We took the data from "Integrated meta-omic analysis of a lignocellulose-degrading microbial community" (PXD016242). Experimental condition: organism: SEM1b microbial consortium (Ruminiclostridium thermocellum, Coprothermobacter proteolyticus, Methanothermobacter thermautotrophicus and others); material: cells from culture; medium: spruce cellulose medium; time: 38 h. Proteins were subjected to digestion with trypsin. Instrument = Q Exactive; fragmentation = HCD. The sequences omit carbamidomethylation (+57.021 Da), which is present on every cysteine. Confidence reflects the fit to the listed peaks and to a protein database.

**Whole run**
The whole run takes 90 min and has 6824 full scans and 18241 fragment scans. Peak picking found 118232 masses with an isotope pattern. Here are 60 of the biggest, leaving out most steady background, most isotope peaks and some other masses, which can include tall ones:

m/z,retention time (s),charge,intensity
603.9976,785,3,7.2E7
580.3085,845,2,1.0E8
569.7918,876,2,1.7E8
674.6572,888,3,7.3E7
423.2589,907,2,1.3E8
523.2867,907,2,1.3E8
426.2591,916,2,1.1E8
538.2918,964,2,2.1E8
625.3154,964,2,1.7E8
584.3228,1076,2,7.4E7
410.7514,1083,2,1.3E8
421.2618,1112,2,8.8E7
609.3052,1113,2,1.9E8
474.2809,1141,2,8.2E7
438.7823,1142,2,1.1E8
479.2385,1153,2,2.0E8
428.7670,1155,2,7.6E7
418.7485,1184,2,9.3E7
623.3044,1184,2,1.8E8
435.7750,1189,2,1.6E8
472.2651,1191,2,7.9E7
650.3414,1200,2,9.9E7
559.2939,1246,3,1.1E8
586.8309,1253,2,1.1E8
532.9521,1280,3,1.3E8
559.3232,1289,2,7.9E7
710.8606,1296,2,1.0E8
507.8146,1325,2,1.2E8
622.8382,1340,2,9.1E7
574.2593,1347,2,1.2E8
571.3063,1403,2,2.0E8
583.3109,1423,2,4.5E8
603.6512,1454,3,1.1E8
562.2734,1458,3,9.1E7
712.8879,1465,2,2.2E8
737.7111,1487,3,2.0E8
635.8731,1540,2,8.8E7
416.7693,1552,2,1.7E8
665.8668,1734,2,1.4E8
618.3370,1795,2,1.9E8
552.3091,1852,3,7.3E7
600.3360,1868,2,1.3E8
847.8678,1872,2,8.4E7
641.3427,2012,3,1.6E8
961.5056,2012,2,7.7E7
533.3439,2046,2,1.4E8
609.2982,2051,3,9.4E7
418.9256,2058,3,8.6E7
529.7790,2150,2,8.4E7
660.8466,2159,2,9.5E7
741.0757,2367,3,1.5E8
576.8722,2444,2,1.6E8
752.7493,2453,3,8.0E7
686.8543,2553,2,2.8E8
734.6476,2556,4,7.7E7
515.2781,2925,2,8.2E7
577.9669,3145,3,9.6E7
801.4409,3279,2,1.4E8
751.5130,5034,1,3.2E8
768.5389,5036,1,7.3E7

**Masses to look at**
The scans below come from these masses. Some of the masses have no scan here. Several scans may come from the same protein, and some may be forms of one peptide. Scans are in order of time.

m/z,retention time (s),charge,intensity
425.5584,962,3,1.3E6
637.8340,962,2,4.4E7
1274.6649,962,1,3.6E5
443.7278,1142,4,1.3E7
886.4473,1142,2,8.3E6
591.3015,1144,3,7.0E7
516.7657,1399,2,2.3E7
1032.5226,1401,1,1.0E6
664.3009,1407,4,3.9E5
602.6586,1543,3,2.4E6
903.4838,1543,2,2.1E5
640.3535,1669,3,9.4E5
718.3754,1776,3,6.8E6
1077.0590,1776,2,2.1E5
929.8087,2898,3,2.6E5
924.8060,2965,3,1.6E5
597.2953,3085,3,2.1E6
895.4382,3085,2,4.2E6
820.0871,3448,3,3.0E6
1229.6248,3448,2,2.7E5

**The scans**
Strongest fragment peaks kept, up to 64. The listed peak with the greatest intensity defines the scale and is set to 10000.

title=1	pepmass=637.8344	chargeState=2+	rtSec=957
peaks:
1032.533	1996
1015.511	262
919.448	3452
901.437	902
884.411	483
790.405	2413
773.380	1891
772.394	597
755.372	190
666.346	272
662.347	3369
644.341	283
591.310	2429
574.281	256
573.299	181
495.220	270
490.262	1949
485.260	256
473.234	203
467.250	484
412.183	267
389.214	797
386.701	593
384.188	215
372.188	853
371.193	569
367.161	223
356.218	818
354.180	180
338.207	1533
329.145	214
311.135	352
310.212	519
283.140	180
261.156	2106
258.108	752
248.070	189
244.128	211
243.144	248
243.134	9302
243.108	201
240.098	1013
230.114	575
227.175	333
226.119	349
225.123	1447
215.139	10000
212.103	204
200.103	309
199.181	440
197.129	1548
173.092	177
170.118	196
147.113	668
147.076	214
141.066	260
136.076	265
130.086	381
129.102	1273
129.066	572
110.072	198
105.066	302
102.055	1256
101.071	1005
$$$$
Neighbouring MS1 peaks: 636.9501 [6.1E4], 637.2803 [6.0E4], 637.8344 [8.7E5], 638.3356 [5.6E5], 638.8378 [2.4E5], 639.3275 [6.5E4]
Assignments: 101.071 is imm Q, 102.055 is a(1), 129.102 is y(1)-H2O, 130.086 is y(1)-NH3, 147.113 is y(1), 173.092 is AT internal, 199.181 is LL-CO internal, 200.103 is QA internal, 212.103 is TQ-H2O internal, 215.139 is a(2), 225.123 is b(2)-H2O, 227.175 is LL internal, 230.114 is TQ internal, 240.098 is EQ-H2O internal, 243.108 is QN internal, 243.134 is b(2), 243.144 is y(2)-H2O, 244.128 is y(2)-NH3, 258.108 is EQ internal, 261.156 is y(2), 311.135 is EQA-H2O internal, 329.145 is EQA internal, 338.207 is b(3)-H2O, 356.218 is b(3), 371.193 is LEQ internal, 372.188 is y(3)-NH3, 386.701 is y(7)-H2O++, 389.214 is y(3), 467.250 is b(4)-H2O, 473.234 is y(4)-NH3, 485.260 is b(4), 490.262 is y(4), 573.299 is y(5)-H2O, 574.281 is y(5)-NH3, 591.310 is y(5), 644.341 is y(6)-H2O, 662.347 is y(6), 666.346 is b(6)-H2O, 772.394 is y(7)-H2O, 773.380 is y(7)-NH3, 790.405 is y(7), 901.437 is y(8)-H2O, 919.448 is y(8), 1015.511 is y(9)-NH3, 1032.533 is y(9)
ID: ELLEQATTQNK (99%)
From: Phosphoglycerate kinase (pgk, B5Y8I0, Coprothermobacter proteolyticus)

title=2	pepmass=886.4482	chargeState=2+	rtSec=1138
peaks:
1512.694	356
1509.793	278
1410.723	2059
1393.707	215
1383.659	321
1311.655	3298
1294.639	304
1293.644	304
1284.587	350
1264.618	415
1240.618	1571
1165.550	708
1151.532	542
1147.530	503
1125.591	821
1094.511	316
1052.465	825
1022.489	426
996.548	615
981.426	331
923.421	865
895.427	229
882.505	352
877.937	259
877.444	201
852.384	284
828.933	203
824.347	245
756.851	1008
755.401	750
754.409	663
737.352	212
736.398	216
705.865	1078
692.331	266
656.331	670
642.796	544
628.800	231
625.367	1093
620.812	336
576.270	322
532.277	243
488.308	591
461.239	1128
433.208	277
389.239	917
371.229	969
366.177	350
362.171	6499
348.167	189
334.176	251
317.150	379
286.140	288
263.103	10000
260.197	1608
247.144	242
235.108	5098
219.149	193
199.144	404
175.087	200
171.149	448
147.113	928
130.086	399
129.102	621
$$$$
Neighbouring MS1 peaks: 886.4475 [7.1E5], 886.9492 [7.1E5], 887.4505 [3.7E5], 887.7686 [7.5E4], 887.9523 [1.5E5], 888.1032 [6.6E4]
Assignments: 129.102 is y(1)-H2O, 130.086 is y(1)-NH3, 147.113 is y(1), 171.149 is VV-CO internal, 199.144 is VV internal, 219.149 is FV-CO internal, 235.108 is a(2), 247.144 is FV internal, 260.197 is y(2), 263.103 is b(2), 286.140 is VAD internal, 334.176 is a(3), 348.167 is EHV-H2O internal, 362.171 is b(3), 366.177 is EHV internal, 371.229 is y(3)-H2O, 389.239 is y(3), 461.239 is b(4), 488.308 is y(4), 532.277 is b(5), 620.812 is y(10)++, 625.367 is y(5), 642.796 is b(11)++, 656.331 is y(11)++, 692.331 is b(12)++, 705.865 is y(12)++, 736.398 is y(6)-H2O, 754.409 is y(6), 755.401 is y(13)++, 756.851 is b(13)++, 828.933 is y(14)++, 877.444 is parent-H2O++, 877.937 is parent-NH3++, 882.505 is y(7), 996.548 is y(8), 1125.591 is y(9), 1147.530 is b(10), 1240.618 is y(10), 1284.587 is b(11), 1293.644 is y(11)-H2O, 1294.639 is y(11)-NH3, 1311.655 is y(11), 1383.659 is b(12), 1393.707 is y(12)-NH3, 1410.723 is y(12), 1509.793 is y(13), 1512.694 is b(13)
ID: DFVVADENKEHVEIK (99%)
From: Phosphoglycerate kinase (pgk, B5Y8I0, Coprothermobacter proteolyticus)

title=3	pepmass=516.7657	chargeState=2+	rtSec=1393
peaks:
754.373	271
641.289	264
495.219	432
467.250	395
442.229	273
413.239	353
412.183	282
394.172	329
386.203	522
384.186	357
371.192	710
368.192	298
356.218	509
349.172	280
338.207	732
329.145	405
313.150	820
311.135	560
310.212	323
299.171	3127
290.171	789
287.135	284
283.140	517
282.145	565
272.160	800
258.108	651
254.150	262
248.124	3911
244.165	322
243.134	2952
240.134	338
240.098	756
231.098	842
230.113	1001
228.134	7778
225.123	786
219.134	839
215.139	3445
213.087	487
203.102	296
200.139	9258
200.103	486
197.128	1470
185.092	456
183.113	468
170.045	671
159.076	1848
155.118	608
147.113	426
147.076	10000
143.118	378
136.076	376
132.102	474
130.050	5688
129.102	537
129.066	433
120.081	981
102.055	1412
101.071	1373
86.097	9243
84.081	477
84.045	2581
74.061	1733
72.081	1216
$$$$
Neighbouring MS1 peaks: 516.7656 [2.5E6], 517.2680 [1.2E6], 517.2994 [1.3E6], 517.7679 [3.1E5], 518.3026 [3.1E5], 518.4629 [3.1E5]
Relative to scan 1, the neutral mass is about 242.14 Da lighter. The peaks in common include that scan's b(2) and b(3). Moved by the same mass: scan 1's y(3) to 147.076 (y(1) here), y(4) to 248.124 (y(2) here), y(5) to 349.172 (y(3) here).
Assignments: 74.061 is imm T, 84.045 is imm E-H2O, 86.097 is imm L/I, 101.071 is imm Q, 102.055 is a(1), 129.066 is y(1)-H2O, 130.050 is y(1)-NH3, 147.076 is y(1), 185.092 is TT-H2O internal, 200.103 is QA internal, 203.102 is TT internal, 215.139 is a(2), 225.123 is b(2)-H2O, 230.113 is y(2)-H2O, 231.098 is y(2)-NH3, 240.098 is EQ-H2O internal, 243.134 is b(2), 248.124 is y(2), 258.108 is EQ internal, 311.135 is EQA-H2O internal, 329.145 is EQA internal, 338.207 is b(3)-H2O, 349.172 is y(3), 356.218 is b(3), 371.192 is LEQ internal, 442.229 is LEQA internal, 467.250 is b(4)-H2O
ID: ELLEQATTQ (98%)
From: Phosphoglycerate kinase (pgk, B5Y8I0, Coprothermobacter proteolyticus)

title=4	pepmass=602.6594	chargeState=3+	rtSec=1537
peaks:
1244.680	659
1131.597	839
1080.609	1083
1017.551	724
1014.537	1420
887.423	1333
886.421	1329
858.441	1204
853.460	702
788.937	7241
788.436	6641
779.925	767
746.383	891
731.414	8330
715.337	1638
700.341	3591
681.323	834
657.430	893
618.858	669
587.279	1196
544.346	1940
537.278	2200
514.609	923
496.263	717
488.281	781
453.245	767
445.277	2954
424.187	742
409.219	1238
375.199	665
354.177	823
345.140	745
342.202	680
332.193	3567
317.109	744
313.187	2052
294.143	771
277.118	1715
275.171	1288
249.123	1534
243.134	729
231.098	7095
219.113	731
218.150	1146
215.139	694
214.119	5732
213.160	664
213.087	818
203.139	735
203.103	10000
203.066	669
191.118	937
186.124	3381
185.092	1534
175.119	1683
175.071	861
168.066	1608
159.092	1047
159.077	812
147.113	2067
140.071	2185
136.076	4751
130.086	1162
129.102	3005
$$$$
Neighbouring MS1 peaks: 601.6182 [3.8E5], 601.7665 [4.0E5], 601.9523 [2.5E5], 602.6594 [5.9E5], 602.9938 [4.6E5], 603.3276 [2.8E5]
Assignments: 129.102 is y(1)-H2O, 130.086 is y(1)-NH3, 136.076 is imm Y, 147.113 is y(1), 203.103 is a(2), 213.087 is b(2)-H2O, 213.160 is LV internal, 218.150 is y(2), 231.098 is b(2), 275.171 is y(3), 332.193 is y(4), 345.140 is b(3), 424.187 is b(4)-H2O, 445.277 is y(5), 496.263 is NPQR internal, 544.346 is y(6), 618.858 is y(11)++, 657.430 is y(7), 731.414 is y(13)++, 779.925 is y(14)-NH3++, 788.436 is y(14)++, 788.937 is y(14)++ M+1, 1080.609 is y(10)
ID: TENPQRPYYLVLGGAK (99%)
From: Phosphoglycerate kinase (pgk, B5Y8I0, Coprothermobacter proteolyticus)

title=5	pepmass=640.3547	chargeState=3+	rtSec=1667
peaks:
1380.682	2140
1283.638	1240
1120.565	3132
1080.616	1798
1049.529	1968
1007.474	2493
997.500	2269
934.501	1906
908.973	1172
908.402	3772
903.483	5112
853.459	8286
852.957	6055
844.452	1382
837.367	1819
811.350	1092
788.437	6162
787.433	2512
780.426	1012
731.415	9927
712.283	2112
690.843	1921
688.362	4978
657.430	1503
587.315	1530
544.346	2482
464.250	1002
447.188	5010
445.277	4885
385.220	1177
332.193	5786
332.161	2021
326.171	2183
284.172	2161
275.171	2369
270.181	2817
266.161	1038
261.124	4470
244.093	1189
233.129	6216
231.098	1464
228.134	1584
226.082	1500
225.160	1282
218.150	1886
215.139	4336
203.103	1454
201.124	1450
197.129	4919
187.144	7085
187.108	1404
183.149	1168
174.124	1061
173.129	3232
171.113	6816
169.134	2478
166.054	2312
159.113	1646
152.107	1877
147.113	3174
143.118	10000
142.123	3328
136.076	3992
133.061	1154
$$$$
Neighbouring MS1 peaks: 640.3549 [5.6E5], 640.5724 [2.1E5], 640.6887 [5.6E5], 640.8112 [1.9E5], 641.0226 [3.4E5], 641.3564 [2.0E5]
Compared with scan 4, this peptide measures about 113.09 Da heavier. Shared peaks include scan 4's y(3), y(4), y(5), y(6), y(7), y(10), y(13)++ and y(14)++.
Assignments: 136.076 is imm Y, 143.118 is LG-CO internal, 147.113 is y(1), 171.113 is LG internal, 187.144 is a(2), 197.129 is b(2)-H2O, 201.124 is y(2)-NH3, 203.103 is TE-CO internal, 215.139 is b(2), 218.150 is y(2), 226.082 is EN-H2O internal, 228.134 is LGG internal, 231.098 is TE internal, 233.129 is PY-CO internal, 244.093 is EN internal, 261.124 is PY internal, 270.181 is VLG internal, 275.171 is y(3), 326.171 is b(3)-H2O, 332.193 is y(4), 445.277 is y(5), 544.346 is y(6), 657.430 is y(7), 731.415 is y(13)++, 788.437 is y(14)++, 844.452 is y(15)-NH3++, 852.957 is y(15)++, 853.459 is y(15)++ M+1, 903.483 is y(16)++, 1080.616 is y(10)
ID: LTENPQRPYYLVLGGAK (99%)
From: Phosphoglycerate kinase (pgk, B5Y8I0, Coprothermobacter proteolyticus)

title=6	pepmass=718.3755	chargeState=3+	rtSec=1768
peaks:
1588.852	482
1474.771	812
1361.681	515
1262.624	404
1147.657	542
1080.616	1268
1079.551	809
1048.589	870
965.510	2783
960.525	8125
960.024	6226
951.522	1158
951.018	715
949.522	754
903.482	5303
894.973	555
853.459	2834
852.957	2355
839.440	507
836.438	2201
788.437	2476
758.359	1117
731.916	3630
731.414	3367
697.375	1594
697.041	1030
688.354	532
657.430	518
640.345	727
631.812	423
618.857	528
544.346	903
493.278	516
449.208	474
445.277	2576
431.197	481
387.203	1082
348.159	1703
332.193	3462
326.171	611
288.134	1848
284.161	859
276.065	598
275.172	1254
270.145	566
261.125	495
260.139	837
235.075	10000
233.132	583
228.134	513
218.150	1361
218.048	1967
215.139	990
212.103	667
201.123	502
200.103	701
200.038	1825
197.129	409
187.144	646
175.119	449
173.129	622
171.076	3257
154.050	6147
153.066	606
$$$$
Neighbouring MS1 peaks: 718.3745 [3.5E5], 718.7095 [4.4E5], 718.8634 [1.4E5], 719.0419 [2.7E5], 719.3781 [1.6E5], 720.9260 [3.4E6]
Relative to scan 5, the neutral mass is about 234.06 Da heavier. Shared peaks include that scan's y(5), y(6), y(7), y(10), y(13)++, y(14)++, y(15)++ and y(16)++. Moved by the same mass: scan 5's b(2) to 449.208 (b(4) here).
Assignments: 171.076 is b(2)-CH4SO, 187.144 is LT-CO internal, 197.129 is LT-H2O internal, 201.123 is y(2)-NH3, 212.103 is NP internal, 215.139 is LT internal, 218.150 is y(2), 228.134 is LGG internal, 233.132 is M[Oxidation]L-CO internal, 235.075 is b(2), 261.125 is M[Oxidation]L internal, 275.172 is y(3), 284.161 is b(3)-CH4SO, 332.193 is y(4), 348.159 is b(3), 431.197 is b(4)-H2O, 445.277 is y(5), 449.208 is b(4), 544.346 is y(6), 618.857 is y(11)++, 657.430 is y(7), 697.041 is parent-CH4SO+++, 697.375 is parent-CH4SO+++ M+1, 731.414 is y(13)++, 731.916 is y(13)++ M+1, 788.437 is y(14)++, 852.957 is y(15)++, 853.459 is y(15)++ M+1, 894.973 is y(16)-NH3++, 903.482 is y(16)++, 951.018 is y(17)-H2O++, 951.522 is y(17)-H2O++ M+1, 960.024 is y(17)++, 960.525 is y(17)++ M+1, 1080.616 is y(10)
ID: SM[Oxidation]LTENPQRPYYLVLGGAK (99%)
From: Phosphoglycerate kinase (pgk, B5Y8I0, Coprothermobacter proteolyticus)

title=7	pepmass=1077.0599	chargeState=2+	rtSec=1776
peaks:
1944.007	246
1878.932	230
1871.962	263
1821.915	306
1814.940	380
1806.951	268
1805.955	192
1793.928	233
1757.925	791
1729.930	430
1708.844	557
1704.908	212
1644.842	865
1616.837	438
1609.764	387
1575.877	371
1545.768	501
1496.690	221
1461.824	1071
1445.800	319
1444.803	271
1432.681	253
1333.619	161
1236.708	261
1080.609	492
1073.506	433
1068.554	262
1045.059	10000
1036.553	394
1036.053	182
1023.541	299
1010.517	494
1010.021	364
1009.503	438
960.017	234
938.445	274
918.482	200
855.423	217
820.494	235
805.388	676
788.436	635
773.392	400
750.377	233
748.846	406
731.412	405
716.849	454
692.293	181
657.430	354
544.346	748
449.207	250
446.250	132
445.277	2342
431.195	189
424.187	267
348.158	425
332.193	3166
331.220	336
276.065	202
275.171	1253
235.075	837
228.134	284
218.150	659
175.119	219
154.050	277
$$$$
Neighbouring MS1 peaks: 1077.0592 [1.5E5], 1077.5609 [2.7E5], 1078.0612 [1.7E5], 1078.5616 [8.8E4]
The same neutral mass as scan 6, in a different charge state and at about the same time. Recurring here: scan 6's y(4), y(5), y(6), y(7), y(10), y(13)++, y(14)++ and y(17)++.
Assignments: 218.150 is y(2), 228.134 is LGG internal, 235.075 is b(2), 275.171 is y(3), 332.193 is y(4), 348.158 is b(3), 424.187 is PYY internal, 431.195 is b(4)-H2O, 445.277 is y(5), 449.207 is b(4), 544.346 is y(6), 657.430 is y(7), 692.293 is b(6), 731.412 is y(13)++, 748.846 is b(12)++, 788.436 is y(14)++, 805.388 is b(13)++, 820.494 is y(8), 960.017 is y(17)++, 1009.503 is b(9)-CH4SO, 1045.059 is parent-CH4SO++, 1073.506 is b(9), 1080.609 is y(10), 1236.708 is y(11), 1333.619 is b(11), 1432.681 is b(12)-CH4SO, 1444.803 is y(13)-NH3, 1445.800 is y(13)-NH3 M+1, 1461.824 is y(13), 1496.690 is b(12), 1545.768 is b(13)-CH4SO, 1575.877 is y(14), 1609.764 is b(13), 1644.842 is b(14)-CH4SO, 1704.908 is y(15), 1708.844 is b(14), 1757.925 is b(15)-CH4SO, 1793.928 is a(15), 1805.955 is y(16), 1806.951 is y(16) M+1, 1814.940 is b(16)-CH4SO, 1821.915 is b(15), 1871.962 is b(17)-CH4SO, 1878.932 is b(16)
ID: SM[Oxidation]LTENPQRPYYLVLGGAK (99%)
From: Phosphoglycerate kinase (pgk, B5Y8I0, Coprothermobacter proteolyticus)

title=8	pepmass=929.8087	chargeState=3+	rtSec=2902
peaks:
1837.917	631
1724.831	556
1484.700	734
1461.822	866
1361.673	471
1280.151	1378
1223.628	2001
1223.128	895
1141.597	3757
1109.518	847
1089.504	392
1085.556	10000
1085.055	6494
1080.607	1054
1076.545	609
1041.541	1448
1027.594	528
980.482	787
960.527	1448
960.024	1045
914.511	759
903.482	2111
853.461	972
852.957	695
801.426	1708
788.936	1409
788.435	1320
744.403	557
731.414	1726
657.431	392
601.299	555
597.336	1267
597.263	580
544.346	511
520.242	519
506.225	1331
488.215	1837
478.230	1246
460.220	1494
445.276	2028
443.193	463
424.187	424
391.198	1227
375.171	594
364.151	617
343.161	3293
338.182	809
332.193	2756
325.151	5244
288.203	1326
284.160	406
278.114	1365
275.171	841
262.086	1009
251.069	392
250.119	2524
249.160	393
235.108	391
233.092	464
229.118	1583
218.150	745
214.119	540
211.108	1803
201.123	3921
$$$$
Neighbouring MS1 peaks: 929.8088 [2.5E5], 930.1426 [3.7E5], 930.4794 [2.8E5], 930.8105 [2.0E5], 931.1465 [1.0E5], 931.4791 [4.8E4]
Against scan 5, the neutral mass is about 868.36 Da heavier. The peaks in common include scan 5's y(5), y(6), y(7), y(10), y(13)++, y(14)++, y(15)++ and y(16)++.
Assignments: 201.123 is a(2), 211.108 is b(2)-H2O, 214.119 is VN internal, 218.150 is y(2), 229.118 is b(2), 250.119 is NY-CO internal, 251.069 is SM[Dioxidation] internal, 275.171 is y(3), 278.114 is NY internal, 325.151 is b(3)-H2O, 332.193 is y(4), 343.161 is b(3), 364.151 is LSM[Dioxidation] internal, 391.198 is NYL internal, 424.187 is PYY internal, 445.276 is y(5), 478.230 is a(4), 488.215 is b(4)-H2O, 506.225 is b(4), 544.346 is y(6), 601.299 is b(5)-H2O, 657.431 is y(7), 731.414 is y(13)++, 788.435 is y(14)++, 788.936 is y(14)++ M+1, 852.957 is y(15)++, 853.461 is y(15)++ M+1, 903.482 is y(16)++, 960.024 is y(17)++, 960.527 is y(17)++ M+1, 1041.541 is y(18)++, 1076.545 is y(19)-NH3++, 1080.607 is y(10), 1085.055 is y(19)++, 1085.556 is y(19)++ M+1, 1141.597 is y(20)++, 1223.128 is y(21)++, 1223.628 is y(21)++ M+1, 1280.151 is y(22)++, 1461.822 is y(13)
ID: EVNYLSM[Dioxidation]LTENPQRPYYLVLGGAK (90%)
From: Phosphoglycerate kinase (pgk, B5Y8I0, Coprothermobacter proteolyticus)

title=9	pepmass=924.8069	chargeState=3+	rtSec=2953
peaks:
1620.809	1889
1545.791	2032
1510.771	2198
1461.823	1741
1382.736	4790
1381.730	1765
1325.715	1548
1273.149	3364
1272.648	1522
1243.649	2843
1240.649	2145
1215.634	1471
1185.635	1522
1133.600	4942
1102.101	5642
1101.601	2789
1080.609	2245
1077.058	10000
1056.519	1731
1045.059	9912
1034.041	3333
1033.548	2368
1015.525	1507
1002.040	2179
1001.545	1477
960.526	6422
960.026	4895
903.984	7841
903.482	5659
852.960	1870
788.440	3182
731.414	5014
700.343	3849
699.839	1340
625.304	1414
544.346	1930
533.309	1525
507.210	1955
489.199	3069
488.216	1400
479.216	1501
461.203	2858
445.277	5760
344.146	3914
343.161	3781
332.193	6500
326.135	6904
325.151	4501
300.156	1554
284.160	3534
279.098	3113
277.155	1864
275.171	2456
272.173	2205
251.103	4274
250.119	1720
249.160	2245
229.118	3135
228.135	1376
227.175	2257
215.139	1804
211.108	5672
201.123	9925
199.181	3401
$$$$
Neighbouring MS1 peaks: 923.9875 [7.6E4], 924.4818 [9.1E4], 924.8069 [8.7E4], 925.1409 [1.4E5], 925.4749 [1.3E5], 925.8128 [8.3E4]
Against scan 7, the neutral mass is about 619.29 Da heavier. Recurring here: that scan's y(4), y(5), y(6), y(10), y(13), y(13)++, y(14)++ and y(17)++.
Assignments: 201.123 is a(2), 211.108 is b(2)-H2O, 215.139 is LT internal, 228.135 is LGG internal, 229.118 is b(2), 249.160 is YL-CO internal, 251.103 is N[Deamidated]Y-CO internal, 275.171 is y(3), 277.155 is YL internal, 279.098 is N[Deamidated]Y internal, 326.135 is b(3)-H2O, 332.193 is y(4), 344.146 is b(3), 445.277 is y(5), 479.216 is a(4), 489.199 is b(4)-H2O, 507.210 is b(4), 544.346 is y(6), 731.414 is y(13)++, 788.440 is y(14)++, 852.960 is y(15)++, 903.482 is y(16)++, 903.984 is y(16)++ M+1, 960.026 is y(17)++, 960.526 is y(17)++ M+1, 1001.545 is y(18)-CH4SO++, 1002.040 is y(18)-CH4SO++ M+1, 1033.548 is y(18)++, 1034.041 is y(18)++ M+1, 1045.059 is y(19)-CH4SO++, 1077.058 is y(19)++, 1080.609 is y(10), 1101.601 is y(20)-CH4SO++, 1102.101 is y(20)-CH4SO++ M+1, 1133.600 is y(20)++, 1240.649 is y(22)-CH4SO++, 1272.648 is y(22)++, 1273.149 is y(22)++ M+1, 1461.823 is y(13)
ID: EVN[Deamidated]YLSM[Oxidation]LTENPQRPYYLVLGGAK (75%) or EVNYLSM[Oxidation]LTENPQRPYYLVLGGAK at M+1 (10%)
From: Phosphoglycerate kinase (pgk, B5Y8I0, Coprothermobacter proteolyticus), if the peptide is right

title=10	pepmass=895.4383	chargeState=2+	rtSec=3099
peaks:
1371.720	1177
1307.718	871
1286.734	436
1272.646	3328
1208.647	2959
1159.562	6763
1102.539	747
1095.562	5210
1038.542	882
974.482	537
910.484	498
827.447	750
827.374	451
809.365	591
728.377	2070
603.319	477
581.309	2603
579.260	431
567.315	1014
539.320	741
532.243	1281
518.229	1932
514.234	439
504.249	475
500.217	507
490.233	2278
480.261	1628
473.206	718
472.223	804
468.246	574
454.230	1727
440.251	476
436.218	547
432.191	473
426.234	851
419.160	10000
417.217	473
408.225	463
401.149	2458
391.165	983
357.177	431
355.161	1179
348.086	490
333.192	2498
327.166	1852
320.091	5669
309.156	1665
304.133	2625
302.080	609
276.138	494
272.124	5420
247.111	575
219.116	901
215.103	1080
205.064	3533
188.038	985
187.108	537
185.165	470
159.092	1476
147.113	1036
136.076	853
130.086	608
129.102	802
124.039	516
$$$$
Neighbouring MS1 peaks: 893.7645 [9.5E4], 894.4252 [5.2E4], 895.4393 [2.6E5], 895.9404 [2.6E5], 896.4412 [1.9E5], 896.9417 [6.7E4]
Assignments: 129.102 is y(1)-H2O, 130.086 is y(1)-NH3, 147.113 is y(1), 159.092 is imm W, 187.108 is a(2), 205.064 is GM[Oxidation] internal, 215.103 is b(2), 219.116 is M[Oxidation]V-CO internal, 247.111 is M[Oxidation]V internal, 272.124 is b(3), 304.133 is GM[Oxidation]V internal, 320.091 is DGM[Oxidation] internal, 333.192 is y(2), 355.161 is b(4)-CH4SO, 391.165 is a(4), 401.149 is b(4)-H2O, 417.217 is GM[Oxidation]VI internal, 419.160 is b(4), 454.230 is b(5)-CH4SO, 480.261 is y(3), 490.233 is a(5), 500.217 is b(5)-H2O, 518.229 is b(5), 567.315 is b(6)-CH4SO, 581.309 is y(4), 728.377 is y(5), 827.447 is y(6), 910.484 is y(7)-CH4SO, 974.482 is y(7), 1038.542 is y(9)-CH4SO, 1095.562 is y(10)-CH4SO, 1102.539 is y(9), 1159.562 is y(10), 1208.647 is y(11)-CH4SO, 1272.646 is y(11), 1307.718 is y(12)-CH4SO, 1371.720 is y(12)
ID: VDGM[Oxidation]VIGGAM[Oxidation]VFTFWK (99%)
From: Phosphoglycerate kinase (pgk, B5Y8I0, Coprothermobacter proteolyticus)

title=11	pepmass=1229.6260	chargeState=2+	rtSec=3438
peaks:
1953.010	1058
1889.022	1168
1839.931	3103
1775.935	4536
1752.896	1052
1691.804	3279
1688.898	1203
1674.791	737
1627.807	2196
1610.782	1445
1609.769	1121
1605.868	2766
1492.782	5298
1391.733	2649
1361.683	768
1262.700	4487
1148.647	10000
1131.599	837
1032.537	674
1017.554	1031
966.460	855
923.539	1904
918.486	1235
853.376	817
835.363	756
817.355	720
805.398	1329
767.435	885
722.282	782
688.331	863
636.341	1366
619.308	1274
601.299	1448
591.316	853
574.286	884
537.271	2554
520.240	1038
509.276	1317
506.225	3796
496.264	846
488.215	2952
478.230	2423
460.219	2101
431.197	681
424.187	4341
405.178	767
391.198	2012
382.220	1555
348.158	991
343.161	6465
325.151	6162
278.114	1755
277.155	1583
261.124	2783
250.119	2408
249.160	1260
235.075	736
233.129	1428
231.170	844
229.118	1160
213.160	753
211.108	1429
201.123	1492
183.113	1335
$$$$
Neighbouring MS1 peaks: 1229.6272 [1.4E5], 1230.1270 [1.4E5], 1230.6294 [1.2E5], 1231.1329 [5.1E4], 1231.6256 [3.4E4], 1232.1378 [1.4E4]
Compared with scan 8, this peptide measures about 329.17 Da lighter. Shared peaks include scan 8's b(2), b(3) and b(4).
Assignments: 201.123 is a(2), 211.108 is b(2)-H2O, 213.160 is y(2)-H2O, 229.118 is b(2), 231.170 is y(2), 233.129 is PY-CO internal, 235.075 is SM[Oxidation] internal, 249.160 is YL-CO internal, 250.119 is NY-CO internal, 261.124 is PY internal, 277.155 is YL internal, 278.114 is NY internal, 325.151 is b(3)-H2O, 343.161 is b(3), 348.158 is LSM[Oxidation] internal, 382.220 is PQR internal, 391.198 is NYL internal, 424.187 is PYY internal, 478.230 is a(4), 488.215 is b(4)-H2O, 496.264 is NPQR internal, 506.225 is b(4), 537.271 is PYYL internal, 591.316 is a(5), 601.299 is b(5)-H2O, 619.308 is b(5), 636.341 is PYYLV internal, 688.331 is b(6)-H2O, 767.435 is y(6), 805.398 is PQRPYY internal, 835.363 is b(7)-H2O, 853.376 is b(7), 923.539 is y(7), 966.460 is b(8), 1148.647 is y(9), 1262.700 is y(10), 1391.733 is y(11), 1492.782 is y(12), 1605.868 is y(13), 1627.807 is b(14)-CH4SO, 1674.791 is b(14)-NH3, 1688.898 is y(14)-CH4SO, 1691.804 is b(14), 1752.896 is y(14), 1775.935 is y(15)-CH4SO, 1839.931 is y(15), 1889.022 is y(16)-CH4SO, 1953.010 is y(16)
ID: EVNYLSM[Oxidation]LTENPQRPYYLVL (99%)
From: Phosphoglycerate kinase (pgk, B5Y8I0, Coprothermobacter proteolyticus)

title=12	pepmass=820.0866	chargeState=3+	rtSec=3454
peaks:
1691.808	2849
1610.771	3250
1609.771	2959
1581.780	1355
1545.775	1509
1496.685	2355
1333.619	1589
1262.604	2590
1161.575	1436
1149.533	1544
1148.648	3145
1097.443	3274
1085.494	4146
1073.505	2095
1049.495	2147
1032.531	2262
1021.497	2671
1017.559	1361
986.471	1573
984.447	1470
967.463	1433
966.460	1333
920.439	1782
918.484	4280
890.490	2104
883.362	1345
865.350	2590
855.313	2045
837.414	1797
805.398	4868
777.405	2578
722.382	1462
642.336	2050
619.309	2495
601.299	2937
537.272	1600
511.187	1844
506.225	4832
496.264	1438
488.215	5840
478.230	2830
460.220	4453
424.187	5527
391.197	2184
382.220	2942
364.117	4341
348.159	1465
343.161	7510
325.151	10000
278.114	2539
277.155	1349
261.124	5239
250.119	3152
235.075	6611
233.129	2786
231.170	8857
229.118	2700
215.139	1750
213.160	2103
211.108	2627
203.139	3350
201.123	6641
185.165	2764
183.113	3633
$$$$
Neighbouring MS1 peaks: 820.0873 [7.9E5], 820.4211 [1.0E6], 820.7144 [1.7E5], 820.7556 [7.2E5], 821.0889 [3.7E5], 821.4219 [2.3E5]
Same neutral mass as scan 11, in a different charge state and at about the same time. The peaks in common include scan 11's b(2), b(3), b(4), b(5), b(8), b(14), y(2) and y(9).
Assignments: 201.123 is a(2), 211.108 is b(2)-H2O, 213.160 is y(2)-H2O, 229.118 is b(2), 231.170 is y(2), 325.151 is b(3)-H2O, 343.161 is b(3), 348.159 is LSM[Oxidation] internal, 382.220 is PQR internal, 391.197 is NYL internal, 424.187 is PYY internal, 478.230 is a(4), 488.215 is b(4)-H2O, 496.264 is NPQR internal, 506.225 is b(4), 537.272 is PYYL internal, 601.299 is b(5)-H2O, 619.309 is b(5), 642.336 is PQRPY internal, 805.398 is PQRPYY internal, 966.460 is b(8), 967.463 is b(16)-H2O++, 1049.495 is b(9)-H2O, 1148.648 is y(9), 1691.808 is b(14)
ID: EVNYLSM[Oxidation]LTENPQRPYYLVL (90%)
From: Phosphoglycerate kinase (pgk, B5Y8I0, Coprothermobacter proteolyticus)

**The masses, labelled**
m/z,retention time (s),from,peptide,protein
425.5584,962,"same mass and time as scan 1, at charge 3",ELLEQATTQNK,pgk
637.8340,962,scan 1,ELLEQATTQNK,pgk
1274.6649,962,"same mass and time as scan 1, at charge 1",ELLEQATTQNK,pgk
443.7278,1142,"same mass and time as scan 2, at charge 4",DFVVADENKEHVEIK,pgk
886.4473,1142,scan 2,DFVVADENKEHVEIK,pgk
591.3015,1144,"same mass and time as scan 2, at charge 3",DFVVADENKEHVEIK,pgk
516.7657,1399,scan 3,ELLEQATTQ,pgk
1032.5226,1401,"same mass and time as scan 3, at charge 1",ELLEQATTQ,pgk
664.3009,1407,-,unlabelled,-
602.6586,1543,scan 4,TENPQRPYYLVLGGAK,pgk
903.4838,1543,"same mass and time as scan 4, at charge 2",TENPQRPYYLVLGGAK,pgk
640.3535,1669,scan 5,LTENPQRPYYLVLGGAK,pgk
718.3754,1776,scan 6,SM[Oxidation]LTENPQRPYYLVLGGAK,pgk
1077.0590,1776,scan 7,SM[Oxidation]LTENPQRPYYLVLGGAK,pgk
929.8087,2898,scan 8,EVNYLSM[Dioxidation]LTENPQRPYYLVLGGAK,pgk
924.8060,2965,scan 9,EVN[Deamidated]YLSM[Oxidation]LTENPQRPYYLVLGGAK (uncertain),"pgk, if the peptide is right"
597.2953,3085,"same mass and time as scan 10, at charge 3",VDGM[Oxidation]VIGGAM[Oxidation]VFTFWK,pgk
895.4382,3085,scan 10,VDGM[Oxidation]VIGGAM[Oxidation]VFTFWK,pgk
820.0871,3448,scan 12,EVNYLSM[Oxidation]LTENPQRPYYLVL,pgk
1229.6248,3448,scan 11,EVNYLSM[Oxidation]LTENPQRPYYLVL,pgk

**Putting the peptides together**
- Scans 1, 2, 3, 4, 5, 6, 7, 8, 10, 11 and 12: 9 peptides of Phosphoglycerate kinase (pgk, B5Y8I0, Coprothermobacter proteolyticus). These scans cover residues 175-198, 213-228, 249-259 and 266-280 of its 393 residues. Scan 9 may belong here too.